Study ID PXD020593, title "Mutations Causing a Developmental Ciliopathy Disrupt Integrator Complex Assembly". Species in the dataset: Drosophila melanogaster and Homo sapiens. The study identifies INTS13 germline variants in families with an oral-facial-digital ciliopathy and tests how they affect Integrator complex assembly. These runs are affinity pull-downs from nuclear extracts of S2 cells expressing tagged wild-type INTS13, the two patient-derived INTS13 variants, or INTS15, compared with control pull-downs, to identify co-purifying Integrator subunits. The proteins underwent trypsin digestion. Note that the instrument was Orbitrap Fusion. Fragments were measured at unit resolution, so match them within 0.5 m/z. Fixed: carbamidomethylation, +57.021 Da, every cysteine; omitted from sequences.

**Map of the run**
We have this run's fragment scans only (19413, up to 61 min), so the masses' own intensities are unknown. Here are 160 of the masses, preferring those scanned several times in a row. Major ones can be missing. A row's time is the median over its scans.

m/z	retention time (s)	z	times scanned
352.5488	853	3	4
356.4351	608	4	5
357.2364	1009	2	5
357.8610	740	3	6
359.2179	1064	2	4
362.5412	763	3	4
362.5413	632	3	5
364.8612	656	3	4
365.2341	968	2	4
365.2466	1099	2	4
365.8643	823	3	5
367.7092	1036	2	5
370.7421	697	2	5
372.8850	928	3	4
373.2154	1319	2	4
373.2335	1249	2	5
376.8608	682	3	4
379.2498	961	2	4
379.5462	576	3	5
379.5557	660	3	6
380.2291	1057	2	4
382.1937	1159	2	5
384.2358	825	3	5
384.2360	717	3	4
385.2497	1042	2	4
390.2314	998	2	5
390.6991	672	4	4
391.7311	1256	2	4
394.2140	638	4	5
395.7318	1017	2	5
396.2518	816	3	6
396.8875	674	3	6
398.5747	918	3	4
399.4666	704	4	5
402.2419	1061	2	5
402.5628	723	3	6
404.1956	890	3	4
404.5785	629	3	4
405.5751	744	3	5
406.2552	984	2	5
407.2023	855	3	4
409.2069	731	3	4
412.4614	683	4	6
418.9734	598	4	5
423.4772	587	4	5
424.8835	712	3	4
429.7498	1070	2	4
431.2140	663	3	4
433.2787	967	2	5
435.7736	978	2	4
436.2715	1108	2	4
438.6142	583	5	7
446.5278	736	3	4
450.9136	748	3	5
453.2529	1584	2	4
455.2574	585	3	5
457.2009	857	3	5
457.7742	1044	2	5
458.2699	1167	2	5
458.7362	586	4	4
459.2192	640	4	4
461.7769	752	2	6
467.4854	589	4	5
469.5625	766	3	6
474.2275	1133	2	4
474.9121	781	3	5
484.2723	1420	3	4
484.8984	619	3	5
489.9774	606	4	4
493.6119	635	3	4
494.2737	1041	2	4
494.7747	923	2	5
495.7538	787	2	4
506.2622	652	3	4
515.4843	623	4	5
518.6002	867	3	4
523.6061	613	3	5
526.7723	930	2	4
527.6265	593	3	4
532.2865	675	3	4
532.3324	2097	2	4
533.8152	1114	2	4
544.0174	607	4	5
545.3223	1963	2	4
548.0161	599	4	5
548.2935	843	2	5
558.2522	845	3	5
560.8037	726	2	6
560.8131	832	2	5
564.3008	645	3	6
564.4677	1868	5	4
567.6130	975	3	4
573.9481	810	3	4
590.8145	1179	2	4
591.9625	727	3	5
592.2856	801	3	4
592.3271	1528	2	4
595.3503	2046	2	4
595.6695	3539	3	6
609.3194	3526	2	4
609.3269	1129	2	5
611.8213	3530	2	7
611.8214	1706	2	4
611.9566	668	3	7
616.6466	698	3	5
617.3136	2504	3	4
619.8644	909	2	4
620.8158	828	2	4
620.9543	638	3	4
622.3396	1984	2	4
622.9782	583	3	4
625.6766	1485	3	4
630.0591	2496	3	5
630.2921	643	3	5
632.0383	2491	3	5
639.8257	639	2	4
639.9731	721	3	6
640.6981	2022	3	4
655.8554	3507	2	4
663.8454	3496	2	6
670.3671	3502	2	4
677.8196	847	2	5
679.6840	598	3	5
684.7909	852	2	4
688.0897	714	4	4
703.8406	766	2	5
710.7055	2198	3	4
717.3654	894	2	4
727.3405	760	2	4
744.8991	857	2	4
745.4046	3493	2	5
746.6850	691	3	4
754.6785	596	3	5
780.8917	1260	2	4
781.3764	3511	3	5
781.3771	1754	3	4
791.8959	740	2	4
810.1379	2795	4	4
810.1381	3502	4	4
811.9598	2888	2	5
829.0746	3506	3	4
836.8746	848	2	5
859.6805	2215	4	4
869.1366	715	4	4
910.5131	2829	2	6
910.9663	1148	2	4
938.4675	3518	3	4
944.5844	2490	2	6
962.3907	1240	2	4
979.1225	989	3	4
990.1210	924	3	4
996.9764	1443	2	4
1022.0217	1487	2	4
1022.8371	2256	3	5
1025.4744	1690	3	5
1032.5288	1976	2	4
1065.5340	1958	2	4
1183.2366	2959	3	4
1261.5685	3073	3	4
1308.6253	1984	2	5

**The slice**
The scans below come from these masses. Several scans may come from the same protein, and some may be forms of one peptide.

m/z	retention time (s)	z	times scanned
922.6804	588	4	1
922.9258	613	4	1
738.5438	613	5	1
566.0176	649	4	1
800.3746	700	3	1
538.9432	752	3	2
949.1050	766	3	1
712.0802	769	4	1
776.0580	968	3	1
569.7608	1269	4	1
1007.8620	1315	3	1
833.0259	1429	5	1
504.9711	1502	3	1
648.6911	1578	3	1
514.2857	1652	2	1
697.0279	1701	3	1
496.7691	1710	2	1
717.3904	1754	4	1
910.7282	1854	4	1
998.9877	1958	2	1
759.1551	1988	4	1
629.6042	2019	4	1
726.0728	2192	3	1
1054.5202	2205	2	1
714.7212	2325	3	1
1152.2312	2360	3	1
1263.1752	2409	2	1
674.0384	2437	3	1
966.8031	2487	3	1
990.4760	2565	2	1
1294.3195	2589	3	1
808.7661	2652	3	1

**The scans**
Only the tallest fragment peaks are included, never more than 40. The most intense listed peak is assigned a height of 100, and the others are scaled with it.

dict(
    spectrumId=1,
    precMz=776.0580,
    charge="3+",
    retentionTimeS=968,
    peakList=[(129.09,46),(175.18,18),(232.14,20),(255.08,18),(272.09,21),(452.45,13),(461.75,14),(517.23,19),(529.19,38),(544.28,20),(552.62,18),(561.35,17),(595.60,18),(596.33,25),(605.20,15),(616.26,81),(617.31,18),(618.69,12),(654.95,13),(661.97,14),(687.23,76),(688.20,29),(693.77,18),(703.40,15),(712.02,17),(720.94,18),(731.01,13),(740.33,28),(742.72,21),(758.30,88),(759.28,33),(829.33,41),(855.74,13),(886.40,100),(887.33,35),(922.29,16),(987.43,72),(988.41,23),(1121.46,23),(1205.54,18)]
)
Rank 1: KPLGPNNSNQASMTGAAASGSLPR
Estimated confidence: very high
Protein: CLIP-associating protein (chb, Q9NBD7)
Annotated peaks:
y2-NH3	255.08
y2	272.09
b9^2+	461.75
y5	529.19
b11^2+	561.35
b12^2+	605.20
y6	616.26
y6 isotope	617.31
y7	687.23
y7 isotope	688.20
y15-H2O^2+	693.77
b14^2+	720.94
y8-H2O or b15-H2O^2+	740.33
y8	758.30
y8 isotope	759.28
y9	829.33
b18^2+	855.74
y10	886.40
y10 isotope	887.33
b9	922.29
y11	987.43
y11 isotope	988.41
b11	1121.46
y13	1205.54

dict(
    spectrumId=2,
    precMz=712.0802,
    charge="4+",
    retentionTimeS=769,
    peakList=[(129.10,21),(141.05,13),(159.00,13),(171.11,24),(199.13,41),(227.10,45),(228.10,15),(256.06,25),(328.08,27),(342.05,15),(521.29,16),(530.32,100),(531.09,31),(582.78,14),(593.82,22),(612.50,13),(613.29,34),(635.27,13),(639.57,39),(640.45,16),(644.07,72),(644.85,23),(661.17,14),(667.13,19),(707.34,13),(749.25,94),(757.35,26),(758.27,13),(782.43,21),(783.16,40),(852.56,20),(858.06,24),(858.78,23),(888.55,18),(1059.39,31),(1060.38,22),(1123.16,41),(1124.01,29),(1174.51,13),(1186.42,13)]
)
Rank 1: ASDPETPTSVARDENTDPATEKQEEK
Estimated confidence: high
Protein: Proteasomal ubiquitin receptor ADRM1 homolog (Rpn13, Q7K2G1)
Annotated peaks:
y1-H2O	129.10
b2-H2O	141.05
b2	159.00
b3-H2O	256.06
y9^2+	530.32
y5	661.17
y20^3+	749.25
y21^3+	783.16
y9	1059.39
y9 isotope	1060.38
y20^2+	1123.16
y10	1174.51

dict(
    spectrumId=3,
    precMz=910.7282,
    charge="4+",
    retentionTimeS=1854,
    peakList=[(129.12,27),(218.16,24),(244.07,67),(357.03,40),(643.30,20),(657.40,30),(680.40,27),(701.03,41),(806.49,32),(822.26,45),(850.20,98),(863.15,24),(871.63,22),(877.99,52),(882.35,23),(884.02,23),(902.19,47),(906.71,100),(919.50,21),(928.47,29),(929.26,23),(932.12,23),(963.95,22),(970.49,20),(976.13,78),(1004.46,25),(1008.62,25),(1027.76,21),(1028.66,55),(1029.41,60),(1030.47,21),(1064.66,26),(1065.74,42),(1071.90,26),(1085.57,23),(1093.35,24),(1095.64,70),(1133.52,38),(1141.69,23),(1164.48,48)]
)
Rank 1: DQLAQHLNQQHSITQIAQILHETYNPLSSIAK
Estimated confidence: very high
Protein: Mediator of RNA polymerase II transcription subunit 14 (MED14, Q9W0P8)
Annotated peaks:
y1-H2O	129.12
y2	218.16
b2	244.07
b3	357.03
b17^3+	643.30
b11^2+	657.40
y12^2+	680.40
b12^2+	701.03
b7	806.49
y22^3+	822.26
b22^3+	850.20
b16-H2O^2+	919.50
b16^2+	928.47
b17^2+	963.95
b25^3+	976.13
y18-H2O^2+	1004.46
b18^2+	1027.76
y28^3+	1071.90
y10	1093.35
y29^3+	1095.64
y21^2+	1164.48

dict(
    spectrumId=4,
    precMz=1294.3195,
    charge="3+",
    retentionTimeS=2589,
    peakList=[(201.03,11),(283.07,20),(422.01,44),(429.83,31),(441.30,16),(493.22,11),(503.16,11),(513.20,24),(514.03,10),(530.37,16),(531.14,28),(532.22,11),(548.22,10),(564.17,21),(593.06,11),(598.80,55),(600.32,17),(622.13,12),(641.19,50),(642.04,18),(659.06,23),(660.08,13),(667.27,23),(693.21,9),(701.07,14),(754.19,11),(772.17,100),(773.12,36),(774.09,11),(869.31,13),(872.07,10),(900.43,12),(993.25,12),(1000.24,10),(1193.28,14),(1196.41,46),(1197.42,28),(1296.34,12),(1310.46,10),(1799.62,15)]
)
Rank 1: GPAPVAAPVNTLQALEQMVMPSQALGLPPMDYPSAYR
Estimated confidence: low
Protein: Kismet, isoform C (kis, B7Z002), if the peptide is right
Annotated peaks:
b5	422.01
b6	493.22
b7	564.17
y5	593.06
y10^2+	598.80
b15^2+	701.07
y10	1196.41
y10 isotope	1197.42

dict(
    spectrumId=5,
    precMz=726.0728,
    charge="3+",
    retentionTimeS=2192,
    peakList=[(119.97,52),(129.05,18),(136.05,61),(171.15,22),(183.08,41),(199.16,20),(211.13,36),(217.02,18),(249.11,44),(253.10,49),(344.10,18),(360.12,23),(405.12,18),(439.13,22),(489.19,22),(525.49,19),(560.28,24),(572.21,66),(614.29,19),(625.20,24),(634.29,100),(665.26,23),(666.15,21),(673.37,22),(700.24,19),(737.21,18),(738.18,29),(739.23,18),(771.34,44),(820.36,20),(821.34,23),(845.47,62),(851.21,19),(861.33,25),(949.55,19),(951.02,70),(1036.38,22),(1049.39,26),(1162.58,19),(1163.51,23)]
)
Rank 1: LYPLLDDAIITQFLAEGKR
Estimated confidence: very high
Protein: Importin subunit beta (Fs(2)Ket, O18388)
Annotated peaks:
imm. F	119.97
imm. Y	136.05
a2	249.11
y3	360.12
y4	489.19
y9^2+	525.49
y5	560.28
y17^3+	634.29
y6	673.37
y7	820.36
y15^2+	845.47
y17^2+	951.02
y9	1049.39
y10	1162.58

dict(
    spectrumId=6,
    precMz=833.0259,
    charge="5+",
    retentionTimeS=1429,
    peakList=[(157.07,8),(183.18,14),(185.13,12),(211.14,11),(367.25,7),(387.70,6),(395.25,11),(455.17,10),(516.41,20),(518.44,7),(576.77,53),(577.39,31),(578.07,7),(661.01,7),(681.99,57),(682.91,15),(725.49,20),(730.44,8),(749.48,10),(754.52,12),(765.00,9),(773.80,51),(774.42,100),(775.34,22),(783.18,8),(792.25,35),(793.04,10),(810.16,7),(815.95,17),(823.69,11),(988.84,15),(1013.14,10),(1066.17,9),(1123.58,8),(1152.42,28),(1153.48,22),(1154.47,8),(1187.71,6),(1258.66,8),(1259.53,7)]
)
Rank 1: LPSLQRPQDLTALEESHSQNEAAVPSPLPSGHPASGSSLR
Estimated confidence: high
Protein: Ada2a-containing complex component 3, isoform D (Atac3, M9NFF9)
Annotated peaks:
y1-H2O	157.07
a2	183.18
b2	211.14
b9^2+	518.44
y12^2+	576.77
b12^2+	661.01
y14^2+	681.99
y15^2+	725.49
y23^3+ or b20^3+	749.48
y16^2+	773.80
y8	774.42
y8 isotope	775.34
b21^3+ or b7	792.25
b22^3+	815.95
y17^2+	823.69
b19^2+	1066.17
y12	1152.42
y12 isotope	1153.48
b21^2+	1187.71
b23^2+	1258.66

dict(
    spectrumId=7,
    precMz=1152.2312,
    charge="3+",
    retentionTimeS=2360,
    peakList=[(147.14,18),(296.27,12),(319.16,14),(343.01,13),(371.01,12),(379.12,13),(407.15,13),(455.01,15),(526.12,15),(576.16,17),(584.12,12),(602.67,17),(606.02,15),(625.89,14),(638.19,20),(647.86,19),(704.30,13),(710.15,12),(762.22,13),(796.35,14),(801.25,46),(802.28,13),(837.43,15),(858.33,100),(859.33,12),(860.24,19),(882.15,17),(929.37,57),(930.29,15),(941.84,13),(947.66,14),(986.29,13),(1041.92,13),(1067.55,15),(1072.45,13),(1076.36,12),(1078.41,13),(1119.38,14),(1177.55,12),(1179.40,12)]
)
Rank 1: SDYNSVESFGCPLPVVVNEALTFAGPGAGTVTAK
Estimated confidence: high
Protein: Nuclear pore complex protein Nup133 (Nup133, Q9VCW3)
Annotated peaks:
y1	147.14
y3	319.16
y6	576.16
a6	638.19
y8	704.30
y9	801.25
y9 isotope	802.28
y10	858.33
y10 isotope	859.33
b8	882.15
y11	929.37
y11 isotope	930.29
y12	1076.36
y13	1177.55

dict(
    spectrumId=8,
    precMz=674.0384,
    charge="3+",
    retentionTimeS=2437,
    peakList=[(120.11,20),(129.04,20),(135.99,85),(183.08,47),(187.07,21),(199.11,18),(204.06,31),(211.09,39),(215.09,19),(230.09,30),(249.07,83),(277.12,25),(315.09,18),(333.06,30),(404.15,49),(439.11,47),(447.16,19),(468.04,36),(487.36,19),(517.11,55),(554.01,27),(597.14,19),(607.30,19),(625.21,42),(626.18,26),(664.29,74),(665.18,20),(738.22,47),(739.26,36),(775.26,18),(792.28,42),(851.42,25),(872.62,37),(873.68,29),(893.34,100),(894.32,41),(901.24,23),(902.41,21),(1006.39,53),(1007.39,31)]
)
Against scan 5, the neutral mass is about 156.10 Da lighter. Shifted by that mass: scan 5's y3 to 204.06 (y2 here), y4 to 333.06 (y3 here), y5 to 404.15 (y4 here), y6 to 517.11 (y5 here), y7 to 664.29 (y6 here).
Rank 1: LYPLLDDAIITQFLAEGK
Estimated confidence: very high
Protein: Importin subunit beta (Fs(2)Ket, O18388)
Annotated peaks:
imm. F	120.11
y1-H2O	129.04
imm. Y	135.99
y2-NH3	187.07
y2	204.06
a2	249.07
b2	277.12
y3-H2O	315.09
y3	333.06
y4	404.15
y8^2+	447.16
y5	517.11
y6	664.29
y6 isotope	665.18
y7-NH3	775.26
y7	792.28
y16^2+	872.62
y8	893.34
y8 isotope	894.32
b8	901.24
y9	1006.39
y9 isotope	1007.39

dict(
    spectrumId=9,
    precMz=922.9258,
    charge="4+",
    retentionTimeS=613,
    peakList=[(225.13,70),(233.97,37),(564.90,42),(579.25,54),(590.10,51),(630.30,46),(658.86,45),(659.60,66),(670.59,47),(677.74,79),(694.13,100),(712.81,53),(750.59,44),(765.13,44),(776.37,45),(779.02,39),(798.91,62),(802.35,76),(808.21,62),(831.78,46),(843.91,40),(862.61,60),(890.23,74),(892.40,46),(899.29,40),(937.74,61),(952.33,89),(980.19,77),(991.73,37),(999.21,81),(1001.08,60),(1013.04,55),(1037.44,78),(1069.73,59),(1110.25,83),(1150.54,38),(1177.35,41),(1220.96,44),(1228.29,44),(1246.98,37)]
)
Rank 1: SHGGRPLSNLSSTSSSSHTQQQSSAAQSQAGGN[Deamidated]SGSSK
Estimated confidence: very low
Protein: Kismet, isoform C (kis, B7Z002), if the peptide is right
Annotated peaks:
b2	225.13
y2	233.97
y8	694.13
y9	765.13
y11	980.19
b30^3+	999.21

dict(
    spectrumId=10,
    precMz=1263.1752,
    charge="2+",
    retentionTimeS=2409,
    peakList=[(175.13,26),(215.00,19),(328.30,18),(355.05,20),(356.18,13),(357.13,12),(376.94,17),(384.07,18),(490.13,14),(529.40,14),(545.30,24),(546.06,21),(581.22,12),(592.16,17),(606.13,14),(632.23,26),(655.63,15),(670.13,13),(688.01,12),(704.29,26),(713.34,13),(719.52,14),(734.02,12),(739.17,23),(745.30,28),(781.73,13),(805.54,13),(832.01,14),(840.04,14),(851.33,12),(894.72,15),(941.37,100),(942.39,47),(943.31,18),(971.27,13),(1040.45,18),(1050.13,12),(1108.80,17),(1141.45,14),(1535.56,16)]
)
Rank 1: DVDFNLQGTPAILTVPVLSPCLR
Estimated confidence: very high
Protein: Mediator of RNA polymerase II transcription subunit 14 (MED14, Q9W0P8)
Annotated peaks:
y1	175.13
b2	215.00
y4	545.30
y5	632.23
b6	704.29
y6	745.30
y8	941.37
y8 isotope	942.39
y9	1040.45
y10 or b11-NH3	1141.45
y14	1535.56

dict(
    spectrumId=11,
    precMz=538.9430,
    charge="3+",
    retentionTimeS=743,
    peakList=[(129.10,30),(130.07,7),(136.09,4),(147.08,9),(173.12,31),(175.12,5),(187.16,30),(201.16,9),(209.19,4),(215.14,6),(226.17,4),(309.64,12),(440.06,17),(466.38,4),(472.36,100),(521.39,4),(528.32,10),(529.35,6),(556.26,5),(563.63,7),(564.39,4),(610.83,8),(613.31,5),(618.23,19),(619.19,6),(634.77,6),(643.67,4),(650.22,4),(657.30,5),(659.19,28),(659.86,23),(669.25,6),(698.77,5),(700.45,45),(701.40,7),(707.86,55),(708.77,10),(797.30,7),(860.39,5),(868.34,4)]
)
Rank 1: SLPPGATMGGKPSASEK
Estimated confidence: high
Protein: Proteasomal ubiquitin receptor ADRM1 homolog (Rpn13, Q7K2G1)
Annotated peaks:
y1-H2O	129.10
y1	147.08
a2	173.12
b2	201.16
y6^2+	309.64
y14^3+	440.06
y15^3+	472.36
y5	521.39
y13^2+	610.83
y6	618.23
y6 isotope	619.19
y14^2+	659.19
y15^2+	707.86
y9	860.39

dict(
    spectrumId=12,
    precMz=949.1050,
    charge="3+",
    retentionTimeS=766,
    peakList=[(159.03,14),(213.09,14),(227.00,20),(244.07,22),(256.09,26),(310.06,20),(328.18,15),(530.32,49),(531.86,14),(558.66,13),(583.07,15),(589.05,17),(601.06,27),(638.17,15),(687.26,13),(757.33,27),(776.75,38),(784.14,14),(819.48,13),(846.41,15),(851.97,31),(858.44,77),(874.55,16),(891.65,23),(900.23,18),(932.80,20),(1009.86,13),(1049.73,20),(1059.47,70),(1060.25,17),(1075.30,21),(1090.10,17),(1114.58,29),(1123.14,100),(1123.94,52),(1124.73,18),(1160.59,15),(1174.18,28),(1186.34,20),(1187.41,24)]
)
The same neutral mass as scan 2, at another charge and at about the same time. The peaks in common include scan 2's b2, y9, y9^2+ and y20^2+.
Rank 1: ASDPETPTSVARDENTDPATEKQEEK
Estimated confidence: low
Protein: Proteasomal ubiquitin receptor ADRM1 homolog (Rpn13, Q7K2G1), if the peptide is right
Annotated peaks:
b2	159.03
b3-H2O	256.09
y9^2+	530.32
b6-H2O	583.07
b6	601.06
y11^2+	638.17
b15-H2O^2+ or y21-H2O^3+	776.75
y23^3+	858.44
y9	1059.47
y20^2+	1123.14

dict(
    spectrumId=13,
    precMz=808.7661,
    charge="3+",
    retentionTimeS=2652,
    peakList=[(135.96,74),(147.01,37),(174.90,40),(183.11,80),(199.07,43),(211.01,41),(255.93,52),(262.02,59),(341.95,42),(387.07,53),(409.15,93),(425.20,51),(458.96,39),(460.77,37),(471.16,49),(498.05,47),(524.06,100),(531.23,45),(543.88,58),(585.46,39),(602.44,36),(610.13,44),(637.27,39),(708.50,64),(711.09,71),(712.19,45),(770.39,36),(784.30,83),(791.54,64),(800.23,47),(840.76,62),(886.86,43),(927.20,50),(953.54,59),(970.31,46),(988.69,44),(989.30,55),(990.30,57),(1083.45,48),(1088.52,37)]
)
Rank 1: unknown

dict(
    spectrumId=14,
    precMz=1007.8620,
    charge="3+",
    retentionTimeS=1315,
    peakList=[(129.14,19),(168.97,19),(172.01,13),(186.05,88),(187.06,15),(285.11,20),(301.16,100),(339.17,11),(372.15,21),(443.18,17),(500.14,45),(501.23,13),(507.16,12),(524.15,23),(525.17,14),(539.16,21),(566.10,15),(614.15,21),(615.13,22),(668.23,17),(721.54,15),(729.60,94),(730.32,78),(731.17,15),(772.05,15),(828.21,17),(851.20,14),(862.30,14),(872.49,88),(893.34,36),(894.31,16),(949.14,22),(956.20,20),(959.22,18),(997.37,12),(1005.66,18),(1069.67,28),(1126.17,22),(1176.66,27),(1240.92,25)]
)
Rank 1: GQVGTVQTIQLRPSLSAGSGQGAVNN[Deamidated]GAAPGK
Estimated confidence: moderate
Lower-ranked matches: GQVGTVQTIQLRPSLSAGSGQGAVN[Deamidated]NGAAPGK - very low
Protein: Ada2a-containing complex component 3, isoform D (Atac3, M9NFF9)
Annotated peaks under the best match:
y1-H2O	129.14
b2-NH3	168.97
b2	186.05
b3	285.11
y3	301.16
y4	372.15
y5 or b5	443.18
y6	500.14
y6 isotope	501.23
b6-H2O	524.15
y7 or y14^2+	615.13
y21^2+	949.14
y22^2+	1005.66
y23^2+	1069.67
y24^2+	1126.17
y25^2+	1176.66
y26^2+	1240.92

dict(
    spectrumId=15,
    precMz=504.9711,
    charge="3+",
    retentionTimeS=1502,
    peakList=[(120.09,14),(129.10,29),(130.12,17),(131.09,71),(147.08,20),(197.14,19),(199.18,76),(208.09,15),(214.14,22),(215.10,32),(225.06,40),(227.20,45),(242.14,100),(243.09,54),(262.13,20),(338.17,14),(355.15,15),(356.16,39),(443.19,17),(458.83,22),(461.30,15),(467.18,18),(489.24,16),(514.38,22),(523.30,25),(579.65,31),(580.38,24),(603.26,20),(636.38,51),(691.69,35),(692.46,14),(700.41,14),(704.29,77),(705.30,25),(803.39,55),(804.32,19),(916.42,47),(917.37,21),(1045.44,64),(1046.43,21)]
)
Rank 1: no reliable match

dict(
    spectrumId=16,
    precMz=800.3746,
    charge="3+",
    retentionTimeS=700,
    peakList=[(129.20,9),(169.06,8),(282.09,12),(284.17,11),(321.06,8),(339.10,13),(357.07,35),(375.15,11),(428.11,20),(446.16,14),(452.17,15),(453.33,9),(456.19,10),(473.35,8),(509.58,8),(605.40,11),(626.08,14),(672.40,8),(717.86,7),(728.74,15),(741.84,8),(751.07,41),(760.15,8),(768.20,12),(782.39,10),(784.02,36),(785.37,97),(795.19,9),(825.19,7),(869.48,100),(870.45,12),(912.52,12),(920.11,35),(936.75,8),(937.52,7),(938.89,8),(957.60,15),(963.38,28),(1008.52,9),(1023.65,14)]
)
Rank 1: ESTGVSTPAPGSASGSNSGNTTPAHK
Estimated confidence: high
Protein: Kismet, isoform C (kis, B7Z002)
Annotated peaks:
y1-H2O	129.20
y2	284.17
b4-H2O	357.07
b4	375.15
a5	446.16
y4	452.17
b5-H2O	456.19
y7	768.20
y17^2+	785.37
y8	825.19
y19^2+	869.48
y9	912.52
y20^2+	920.11
y21^2+	963.38
y10-H2O	1008.52

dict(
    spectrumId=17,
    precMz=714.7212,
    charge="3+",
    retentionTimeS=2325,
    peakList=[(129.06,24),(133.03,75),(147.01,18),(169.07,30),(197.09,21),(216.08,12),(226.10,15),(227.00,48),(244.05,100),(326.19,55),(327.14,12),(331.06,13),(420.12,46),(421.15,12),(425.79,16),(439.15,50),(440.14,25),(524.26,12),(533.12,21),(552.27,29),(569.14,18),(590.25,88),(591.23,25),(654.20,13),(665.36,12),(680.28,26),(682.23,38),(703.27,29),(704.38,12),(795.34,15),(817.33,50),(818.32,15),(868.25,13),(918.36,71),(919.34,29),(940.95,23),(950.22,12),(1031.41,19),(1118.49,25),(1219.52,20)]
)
Rank 1: DQPVELLQTSLTNLGICIK
Estimated confidence: very high
Protein: CLIP-associating protein (chb, Q9NBD7)
Annotated peaks:
y1-H2O	129.06
y1	147.01
b2-NH3	227.00
b2	244.05
y3	420.12
y3 isotope	421.15
y4	533.12
b5	569.14
y5	590.25
y5 isotope	591.23
a6 or b12-H2O^2+	654.20
y12-H2O^2+	665.36
b6	682.23
y6	703.27
y6 isotope	704.38
b7	795.34
y7	817.33
y7 isotope	818.32
y8	918.36
y8 isotope	919.34
y17-H2O^2+	940.95
y17^2+	950.22
y9	1031.41
y10	1118.49
y11	1219.52

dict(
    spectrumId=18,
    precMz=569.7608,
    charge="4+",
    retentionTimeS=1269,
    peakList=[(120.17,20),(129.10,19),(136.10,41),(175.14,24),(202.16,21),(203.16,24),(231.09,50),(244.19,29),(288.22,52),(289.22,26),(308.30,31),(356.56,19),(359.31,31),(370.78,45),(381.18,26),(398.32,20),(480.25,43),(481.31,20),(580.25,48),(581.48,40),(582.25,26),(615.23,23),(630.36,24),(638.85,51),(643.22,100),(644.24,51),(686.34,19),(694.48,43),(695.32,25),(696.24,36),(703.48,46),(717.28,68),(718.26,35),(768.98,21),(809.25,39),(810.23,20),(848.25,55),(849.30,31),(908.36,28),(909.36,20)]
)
Rank 1: ADGHVYPMENSNLMHYEIR
Estimated confidence: very high
Protein: Ada2a-containing complex component 3, isoform D (Atac3, M9NFF9)
Annotated peaks:
imm. Y	136.10
y1	175.14
b3	244.19
y2	288.22
y5^2+	359.31
b7^2+	370.78
b4	381.18
b5	480.25
y4	580.25
a6	615.23
y10^2+	638.85
b6	643.22
b6 isotope	644.24
y11^2+	703.48
y5	717.28
y5 isotope	718.26
y12^2+	768.98
y6	848.25
y6 isotope	849.30

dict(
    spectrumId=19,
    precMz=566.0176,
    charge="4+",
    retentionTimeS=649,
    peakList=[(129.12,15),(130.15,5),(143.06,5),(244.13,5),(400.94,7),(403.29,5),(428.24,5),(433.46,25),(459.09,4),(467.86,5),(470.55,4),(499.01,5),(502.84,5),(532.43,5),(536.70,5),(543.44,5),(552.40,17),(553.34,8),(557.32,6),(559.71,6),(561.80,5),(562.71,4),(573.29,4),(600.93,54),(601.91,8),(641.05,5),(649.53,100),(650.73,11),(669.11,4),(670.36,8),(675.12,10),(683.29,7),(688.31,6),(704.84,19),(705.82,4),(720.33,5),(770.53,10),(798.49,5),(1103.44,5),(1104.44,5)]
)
Rank 1: GGNSSASSGMQPPPAHQHASLSR
Estimated confidence: high
Protein: Kismet, isoform C (kis, B7Z002)
Annotated peaks:
y2-H2O	244.13
b5	403.29
y12^3+	433.46
y10^2+	552.40
y11^2+	600.93
y12^2+	649.53
y6	670.36
b9-NH3	688.31
y13-NH3^2+ or y13-H2O^2+	704.84
y7	798.49
y10	1103.44

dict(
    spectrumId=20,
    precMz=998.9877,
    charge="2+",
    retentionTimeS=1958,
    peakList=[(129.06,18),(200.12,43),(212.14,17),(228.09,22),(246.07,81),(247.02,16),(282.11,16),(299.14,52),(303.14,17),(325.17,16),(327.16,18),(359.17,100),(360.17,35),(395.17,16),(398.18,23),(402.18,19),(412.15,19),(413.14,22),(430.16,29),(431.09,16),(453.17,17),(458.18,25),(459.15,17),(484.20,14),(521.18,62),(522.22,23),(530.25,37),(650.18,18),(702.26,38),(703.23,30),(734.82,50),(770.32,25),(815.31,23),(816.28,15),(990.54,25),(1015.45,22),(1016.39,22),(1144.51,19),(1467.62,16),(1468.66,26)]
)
Rank 1: QAVLCILAESFDEPNYK
Estimated confidence: high
Protein: Small ribosomal subunit protein eS12 (RpS12, P80455)
Annotated peaks:
y1-H2O	129.06
b2	200.12
b3-NH3	282.11
b3	299.14
b4-NH3	395.17
b4	412.15
y4	521.18
y4 isotope	522.22
y5	650.18
a7	770.32

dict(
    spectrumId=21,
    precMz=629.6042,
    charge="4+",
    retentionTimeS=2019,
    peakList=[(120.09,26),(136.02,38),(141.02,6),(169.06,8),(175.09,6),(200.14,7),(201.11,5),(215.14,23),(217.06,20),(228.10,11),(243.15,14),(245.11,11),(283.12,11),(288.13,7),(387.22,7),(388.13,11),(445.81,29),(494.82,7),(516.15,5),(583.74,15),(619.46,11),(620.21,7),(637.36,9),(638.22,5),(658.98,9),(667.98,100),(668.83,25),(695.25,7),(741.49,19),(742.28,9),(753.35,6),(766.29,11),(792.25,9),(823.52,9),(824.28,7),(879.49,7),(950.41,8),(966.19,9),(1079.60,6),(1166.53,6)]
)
Rank 1: MLLNILEAEHTDVVIAGLHVLSK
Estimated confidence: high
Protein: CLIP-associating protein (chb, Q9NBD7)
Annotated peaks:
a2 or y2-NH3	217.06
b2	245.11
y7	753.35
y18^2+	966.19
y20^2+	1079.60

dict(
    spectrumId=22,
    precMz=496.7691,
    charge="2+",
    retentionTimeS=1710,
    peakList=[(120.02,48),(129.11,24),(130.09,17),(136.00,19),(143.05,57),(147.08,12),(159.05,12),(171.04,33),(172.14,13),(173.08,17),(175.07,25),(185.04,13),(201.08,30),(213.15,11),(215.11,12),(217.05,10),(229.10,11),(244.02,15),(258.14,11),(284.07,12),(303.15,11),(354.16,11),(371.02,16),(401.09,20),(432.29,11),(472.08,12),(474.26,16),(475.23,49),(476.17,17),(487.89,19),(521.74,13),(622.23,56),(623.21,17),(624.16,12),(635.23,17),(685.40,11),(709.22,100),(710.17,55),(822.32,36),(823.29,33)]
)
Rank 1: GLLSFGWGR
Estimated confidence: very high
Protein: Kismet, isoform C (kis, B7Z002)
Annotated peaks:
imm. F	120.02
a2	143.05
imm. W	159.05
b2	171.04
y1	175.07
b3	284.07
b4	371.02
y3-NH3	401.09
y4	475.23
y4 isotope	476.17
p-H2O^2+	487.89
y5	622.23
y5 isotope	623.21
y6	709.22
y6 isotope	710.17
y7	822.32

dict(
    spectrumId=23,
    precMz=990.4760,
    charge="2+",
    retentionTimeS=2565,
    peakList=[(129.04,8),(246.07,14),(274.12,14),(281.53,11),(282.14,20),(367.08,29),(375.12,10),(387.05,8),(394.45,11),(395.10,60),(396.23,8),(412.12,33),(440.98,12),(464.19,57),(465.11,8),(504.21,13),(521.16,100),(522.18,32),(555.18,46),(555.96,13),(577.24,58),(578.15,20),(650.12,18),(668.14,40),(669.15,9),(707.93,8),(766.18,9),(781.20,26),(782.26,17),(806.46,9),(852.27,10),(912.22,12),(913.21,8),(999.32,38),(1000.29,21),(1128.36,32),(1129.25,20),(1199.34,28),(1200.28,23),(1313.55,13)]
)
Against scan 20, the neutral mass is about 17.02 Da lighter. Shared peaks include scan 20's y4. Moved by the same mass: that scan's b3 to 282.14, b4 to 395.10.
Rank 1: [Gln->pyro-Glu]-QAVLCILAESFDEPNYK
Estimated confidence: very high
Protein: Small ribosomal subunit protein eS12 (RpS12, P80455)
Annotated peaks:
y1-H2O	129.04
b3	282.14
a4	367.08
b4	395.10
b4 isotope	396.23
y4-NH3	504.21
y4	521.16
y4 isotope	522.18
b5	555.18
y5 or b6-H2O	650.12
b6	668.14
b6 isotope	669.15
b7	781.20
b7 isotope	782.26
b8	852.27
y7	912.22
y7 isotope	913.21
y8	999.32
y8 isotope	1000.29
y9	1128.36
y9 isotope	1129.25
y10	1199.34
y10 isotope	1200.28
b12-NH3	1313.55

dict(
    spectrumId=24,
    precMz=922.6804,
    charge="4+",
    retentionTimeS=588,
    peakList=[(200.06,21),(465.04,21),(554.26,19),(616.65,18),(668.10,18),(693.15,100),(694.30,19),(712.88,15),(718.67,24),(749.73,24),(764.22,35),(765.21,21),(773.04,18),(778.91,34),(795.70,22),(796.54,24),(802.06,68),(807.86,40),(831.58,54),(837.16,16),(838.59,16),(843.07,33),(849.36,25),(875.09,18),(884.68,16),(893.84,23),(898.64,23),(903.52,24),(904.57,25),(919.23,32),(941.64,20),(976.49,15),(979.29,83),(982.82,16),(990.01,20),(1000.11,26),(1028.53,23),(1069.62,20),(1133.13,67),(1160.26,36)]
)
Rank 1: SHGGRPLSNLSSTSSSSHTQQQSSAAQSQAGGNSGSSK
Estimated confidence: low
Protein: Kismet, isoform C (kis, B7Z002), if the peptide is right
Annotated peaks:
y5	465.04
y12^2+ or b11^2+	554.26
y8	693.15
y8 isotope	694.30
y9	764.22
y9 isotope	765.21
y19^2+	904.57
y11	979.29
b22^2+	1133.13

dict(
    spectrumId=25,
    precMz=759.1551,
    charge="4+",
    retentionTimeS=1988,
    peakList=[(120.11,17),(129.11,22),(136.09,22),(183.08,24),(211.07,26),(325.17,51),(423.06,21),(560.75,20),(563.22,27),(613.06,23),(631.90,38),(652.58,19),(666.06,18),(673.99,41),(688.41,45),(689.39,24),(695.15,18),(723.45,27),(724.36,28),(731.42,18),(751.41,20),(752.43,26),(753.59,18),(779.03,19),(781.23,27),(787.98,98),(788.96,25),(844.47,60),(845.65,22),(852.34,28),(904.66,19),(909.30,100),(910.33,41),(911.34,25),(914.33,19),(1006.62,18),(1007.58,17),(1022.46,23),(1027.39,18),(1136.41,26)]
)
Rank 1: GDLHPTKEELAALAAGLPLNLGASMSSIEK
Estimated confidence: high
Protein: Kismet, isoform C (kis, B7Z002)
Annotated peaks:
b4	423.06
b10^2+	560.75
y5	563.22
b12^2+	631.90
y13^2+	673.99
b13^2+	688.41
b16-H2O^2+	779.03
y7	781.23
b16^2+	787.98
b17^2+	844.47
y8	852.34
y9	909.30
y9 isotope	910.33
b20^2+	1006.62
y10	1022.46
y11	1136.41

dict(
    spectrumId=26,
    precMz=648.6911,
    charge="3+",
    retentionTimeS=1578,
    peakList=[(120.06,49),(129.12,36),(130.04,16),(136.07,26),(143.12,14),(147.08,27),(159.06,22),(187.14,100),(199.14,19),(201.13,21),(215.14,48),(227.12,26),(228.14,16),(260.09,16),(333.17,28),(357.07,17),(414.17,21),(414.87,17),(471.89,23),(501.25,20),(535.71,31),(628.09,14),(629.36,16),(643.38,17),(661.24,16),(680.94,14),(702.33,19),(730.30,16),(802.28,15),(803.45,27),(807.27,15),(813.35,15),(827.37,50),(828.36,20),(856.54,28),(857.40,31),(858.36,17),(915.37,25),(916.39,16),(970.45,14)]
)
Rank 1: TLQVVHEYFPTQLQLK
Estimated confidence: very high
Protein: CLIP-associating protein (chb, Q9NBD7)
Annotated peaks:
imm. F	120.06
y1-H2O	129.12
imm. Y	136.07
y1	147.08
a2	187.14
b2	215.14
y2	260.09
y7^2+ or a4	414.17
y4	501.25
y5	629.36
b6-NH3	661.24
y11^2+	702.33
y6	730.30
b7	807.27
y7	827.37
y7 isotope	828.36
y14-H2O^2+	856.54
b8	970.45

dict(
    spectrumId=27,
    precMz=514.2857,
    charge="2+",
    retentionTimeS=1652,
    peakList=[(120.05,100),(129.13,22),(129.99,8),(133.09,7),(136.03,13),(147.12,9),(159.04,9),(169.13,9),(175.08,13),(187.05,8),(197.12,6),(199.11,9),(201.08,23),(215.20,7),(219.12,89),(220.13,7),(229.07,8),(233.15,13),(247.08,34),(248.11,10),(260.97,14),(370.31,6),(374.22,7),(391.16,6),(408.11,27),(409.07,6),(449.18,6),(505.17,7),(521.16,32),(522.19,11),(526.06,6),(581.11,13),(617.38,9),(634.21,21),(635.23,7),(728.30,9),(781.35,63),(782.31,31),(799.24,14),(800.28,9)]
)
Rank 1: FVFLLCTK
Estimated confidence: very high
Protein: Kismet, isoform C (kis, B7Z002)
Annotated peaks:
y1-H2O	129.13
y1	147.12
a2	219.12
b2-H2O	229.07
b2	247.08
y2	248.11
y3	408.11
y3 isotope	409.07
p-H2O^2+	505.17
y4	521.16
y4 isotope	522.19
y5	634.21
y5 isotope	635.23
y6	781.35
y6 isotope	782.31

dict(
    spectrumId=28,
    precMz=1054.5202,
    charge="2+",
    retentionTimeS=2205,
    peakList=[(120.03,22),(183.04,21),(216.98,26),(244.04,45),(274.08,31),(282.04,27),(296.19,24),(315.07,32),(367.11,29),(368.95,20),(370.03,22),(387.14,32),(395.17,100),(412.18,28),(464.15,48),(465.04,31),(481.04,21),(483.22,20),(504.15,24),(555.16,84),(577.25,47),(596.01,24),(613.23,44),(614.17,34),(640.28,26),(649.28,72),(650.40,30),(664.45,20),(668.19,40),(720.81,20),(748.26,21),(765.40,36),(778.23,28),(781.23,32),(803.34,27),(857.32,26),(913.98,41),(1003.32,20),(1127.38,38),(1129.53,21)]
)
Against scan 23, this peptide measures about 128.09 Da heavier. The peaks in common include that scan's b3, b4, b5, b6 and b7. Moved by the same mass: that scan's y4 to 649.28 (y5 here), y8 to 1127.38 (y9 here).
Rank 1: [Gln->pyro-Glu]-QAVLCILAESFDEPNYKK
Estimated confidence: very high
Protein: Small ribosomal subunit protein eS12 (RpS12, P80455)
Annotated peaks:
imm. F	120.03
b2	183.04
b3	282.04
a4	367.11
b4	395.17
b5	555.16
a6	640.28
y5	649.28
y5 isotope	650.40
y11^2+	664.45
b6	668.19
y12^2+	720.81
y6	778.23
b7	781.23
y14^2+	857.32
y15^2+	913.98
y9	1127.38

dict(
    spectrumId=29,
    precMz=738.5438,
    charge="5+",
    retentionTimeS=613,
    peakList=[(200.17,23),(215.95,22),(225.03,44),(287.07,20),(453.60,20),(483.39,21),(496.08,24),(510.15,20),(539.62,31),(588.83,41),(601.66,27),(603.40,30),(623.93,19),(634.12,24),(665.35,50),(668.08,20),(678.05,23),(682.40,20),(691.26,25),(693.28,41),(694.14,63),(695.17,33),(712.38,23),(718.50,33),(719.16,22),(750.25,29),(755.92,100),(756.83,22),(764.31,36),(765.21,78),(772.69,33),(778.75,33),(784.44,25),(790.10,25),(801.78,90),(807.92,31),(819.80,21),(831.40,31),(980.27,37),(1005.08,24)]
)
Rank 1: SHGGRPLSNLSSTSSSSHTQQQSSAAQSQAGGNSGSSK picked at isotope +1
Estimated confidence: moderate
Lower-ranked matches: SHGGRPLSNLSSTSSSSHTQQQSSAAQSQAGGN[Deamidated]SGSSK - very low; SHGGRPLSNLSSTSSSSHTQQQSSAAQSQ[Deamidated]AGGNSGSSK - very low
Protein: Kismet, isoform C (kis, B7Z002), if the peptide is right
Annotated peaks under the best match:
b2	225.03
b9^2+	453.60
b10^2+	510.15
b14^2+	691.26
y8	693.28
y16^2+	712.38
b22^3+	755.92
y9	764.31
b20^2+	1005.08

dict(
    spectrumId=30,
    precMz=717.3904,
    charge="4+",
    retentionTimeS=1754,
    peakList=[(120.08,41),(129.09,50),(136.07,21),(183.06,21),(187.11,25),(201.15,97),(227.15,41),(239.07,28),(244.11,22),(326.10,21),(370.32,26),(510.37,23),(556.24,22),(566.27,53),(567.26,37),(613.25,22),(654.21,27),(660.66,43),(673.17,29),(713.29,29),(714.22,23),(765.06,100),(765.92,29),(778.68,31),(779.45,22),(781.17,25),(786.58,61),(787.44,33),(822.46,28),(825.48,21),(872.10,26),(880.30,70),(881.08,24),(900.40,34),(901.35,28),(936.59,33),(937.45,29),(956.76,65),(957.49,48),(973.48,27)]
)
Rank 1: DLPSIKEVIEVDPSAGPKPLTIQEYK
Estimated confidence: high
Protein: ORF1 (sORF, Q8I7Q4)
Annotated peaks:
y1-H2O	129.09
imm. Y	136.07
a2	201.15
b3	326.10
y14^3+	510.37
b6	654.21
y12^2+	673.17
p-H2O^4+	713.29
y14^2+	765.06
y6 or y21^3+	781.17
y15^2+	822.46
y16^2+	872.10
y24^3+	880.30
y17^2+	936.59
y8-H2O	973.48

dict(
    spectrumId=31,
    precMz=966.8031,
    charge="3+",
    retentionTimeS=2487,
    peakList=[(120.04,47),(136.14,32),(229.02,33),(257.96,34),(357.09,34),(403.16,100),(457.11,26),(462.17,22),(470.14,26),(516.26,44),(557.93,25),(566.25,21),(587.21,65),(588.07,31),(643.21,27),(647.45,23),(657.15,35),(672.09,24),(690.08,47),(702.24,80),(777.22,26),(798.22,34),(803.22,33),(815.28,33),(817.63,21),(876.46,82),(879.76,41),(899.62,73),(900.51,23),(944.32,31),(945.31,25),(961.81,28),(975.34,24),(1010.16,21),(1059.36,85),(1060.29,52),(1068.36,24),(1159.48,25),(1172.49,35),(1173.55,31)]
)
Rank 1: EVFDQAIGYSPCVLFIDEIDAIGGNR
Estimated confidence: high
Protein: Smallminded, isoform A (smid, Q9VS62)
Annotated peaks:
imm. F	120.04
imm. Y	136.14
b2	229.02
y4	403.16
y5	516.26
y6	587.21
y6 isotope	588.07
b6-H2O	672.09
b6	690.08
y7	702.24
b7	803.22
y8	815.28
y9	944.32
y10	1059.36
y10 isotope	1060.29
y11	1172.49
y11 isotope	1173.55

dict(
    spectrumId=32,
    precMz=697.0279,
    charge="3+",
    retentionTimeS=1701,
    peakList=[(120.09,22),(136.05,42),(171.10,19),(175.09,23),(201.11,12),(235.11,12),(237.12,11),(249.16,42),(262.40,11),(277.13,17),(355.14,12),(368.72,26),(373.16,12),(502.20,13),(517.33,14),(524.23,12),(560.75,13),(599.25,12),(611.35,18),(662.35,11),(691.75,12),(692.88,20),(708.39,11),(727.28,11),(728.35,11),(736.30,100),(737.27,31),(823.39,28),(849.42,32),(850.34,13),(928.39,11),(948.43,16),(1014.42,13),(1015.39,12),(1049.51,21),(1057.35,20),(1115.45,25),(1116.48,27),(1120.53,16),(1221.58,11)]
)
Rank 1: LGSDFNAYTATVLPHVIDR
Estimated confidence: very high
Protein: CLIP-associating protein (chb, Q9NBD7)
Annotated peaks:
imm. F	120.09
imm. Y	136.05
b2	171.10
y1	175.09
b4-H2O	355.14
y6^2+	368.72
b4	373.16
y4	502.20
y14^3+	524.23
y10^2+	560.75
y11^2+ or y16^3+	611.35
y12^2+	692.88
y13^2+	728.35
y6	736.30
y6 isotope	737.27
y7	849.42
y7 isotope	850.34
y8	948.43
y9	1049.51
y10	1120.53
y11	1221.58

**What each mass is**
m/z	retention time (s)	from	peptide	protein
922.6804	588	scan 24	SHGGRPLSNLSSTSSSSHTQQQSSAAQSQAGGNSGSSK (uncertain)	kis, if the peptide is right
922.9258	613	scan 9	SHGGRPLSNLSSTSSSSHTQQQSSAAQSQAGGN[Deamidated]SGSSK (only a guess)	kis, if the peptide is right
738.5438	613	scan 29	SHGGRPLSNLSSTSSSSHTQQQSSAAQSQAGGNSGSSK picked at isotope +1 (uncertain)	kis, if the peptide is right
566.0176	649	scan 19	GGNSSASSGMQPPPAHQHASLSR	kis
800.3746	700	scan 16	ESTGVSTPAPGSASGSNSGNTTPAHK	kis
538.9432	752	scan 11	SLPPGATMGGKPSASEK	Rpn13
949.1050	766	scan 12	ASDPETPTSVARDENTDPATEKQEEK (uncertain)	Rpn13, if the peptide is right
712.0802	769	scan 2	ASDPETPTSVARDENTDPATEKQEEK	Rpn13
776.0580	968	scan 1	KPLGPNNSNQASMTGAAASGSLPR	chb
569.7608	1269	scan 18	ADGHVYPMENSNLMHYEIR	Atac3
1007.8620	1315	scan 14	GQVGTVQTIQLRPSLSAGSGQGAVNN[Deamidated]GAAPGK (site uncertain)	Atac3
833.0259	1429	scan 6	LPSLQRPQDLTALEESHSQNEAAVPSPLPSGHPASGSSLR	Atac3
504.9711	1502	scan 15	not assigned	-
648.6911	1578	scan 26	TLQVVHEYFPTQLQLK	chb
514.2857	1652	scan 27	FVFLLCTK	kis
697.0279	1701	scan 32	LGSDFNAYTATVLPHVIDR	chb
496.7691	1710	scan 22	GLLSFGWGR	kis
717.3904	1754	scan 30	DLPSIKEVIEVDPSAGPKPLTIQEYK	sORF
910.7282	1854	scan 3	DQLAQHLNQQHSITQIAQILHETYNPLSSIAK	MED14
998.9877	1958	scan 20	QAVLCILAESFDEPNYK	RpS12
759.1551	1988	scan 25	GDLHPTKEELAALAAGLPLNLGASMSSIEK	kis
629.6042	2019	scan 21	MLLNILEAEHTDVVIAGLHVLSK	chb
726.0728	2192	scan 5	LYPLLDDAIITQFLAEGKR	Fs(2)Ket
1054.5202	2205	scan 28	[Gln->pyro-Glu]-QAVLCILAESFDEPNYKK	RpS12
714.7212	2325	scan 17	DQPVELLQTSLTNLGICIK	chb
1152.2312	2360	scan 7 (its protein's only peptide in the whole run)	SDYNSVESFGCPLPVVVNEALTFAGPGAGTVTAK	Nup133 (rests on one peptide)
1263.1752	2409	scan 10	DVDFNLQGTPAILTVPVLSPCLR	MED14
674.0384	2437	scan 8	LYPLLDDAIITQFLAEGK	Fs(2)Ket
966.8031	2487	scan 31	EVFDQAIGYSPCVLFIDEIDAIGGNR	smid
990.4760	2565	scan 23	[Gln->pyro-Glu]-QAVLCILAESFDEPNYK	RpS12
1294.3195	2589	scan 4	GPAPVAAPVNTLQALEQMVMPSQALGLPPMDYPSAYR (uncertain)	kis, if the peptide is right
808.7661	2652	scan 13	not assigned	-

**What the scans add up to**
- Scans 1, 17, 21, 26 and 32: 5 peptides of CLIP-associating protein (chb, Q9NBD7). These scans cover residues 80-98, 606-629, 944-959, 1263-1281 and 1298-1320 of its 1491 residues.
- Scans 2 and 11: 2 peptides of Proteasomal ubiquitin receptor ADRM1 homolog (Rpn13, Q7K2G1). These scans cover residues 344-360 and 362-387 of its 389 residues. Scan 12 may belong here too.
- Scans 3 and 10: 2 peptides of Mediator of RNA polymerase II transcription subunit 14 (MED14, Q9W0P8). These scans cover residues 408-430 and 884-915 of its 1553 residues.
- Scans 5 and 8: 2 peptides of Importin subunit beta (Fs(2)Ket, O18388). These scans cover residues 839-857 of its 884 residues.
- Scans 6, 14 and 18: 3 peptides of Ada2a-containing complex component 3, isoform D (Atac3, M9NFF9). These scans cover residues 15-33 and 434-505 of its 583 residues.
- Scans 16, 19, 22, 25 and 27: 5 peptides of Kismet, isoform C (kis, B7Z002). These scans cover residues 2420-2427, 2705-2713, 2795-2820, 4188-4210 and 5266-5295 of its 5517 residues. Scans 4, 9, 24 and 29 may belong here too.
- Scans 20, 23 and 28: 2 peptides of Small ribosomal subunit protein eS12 (RpS12, P80455). These scans cover residues 53-70 of its 139 residues.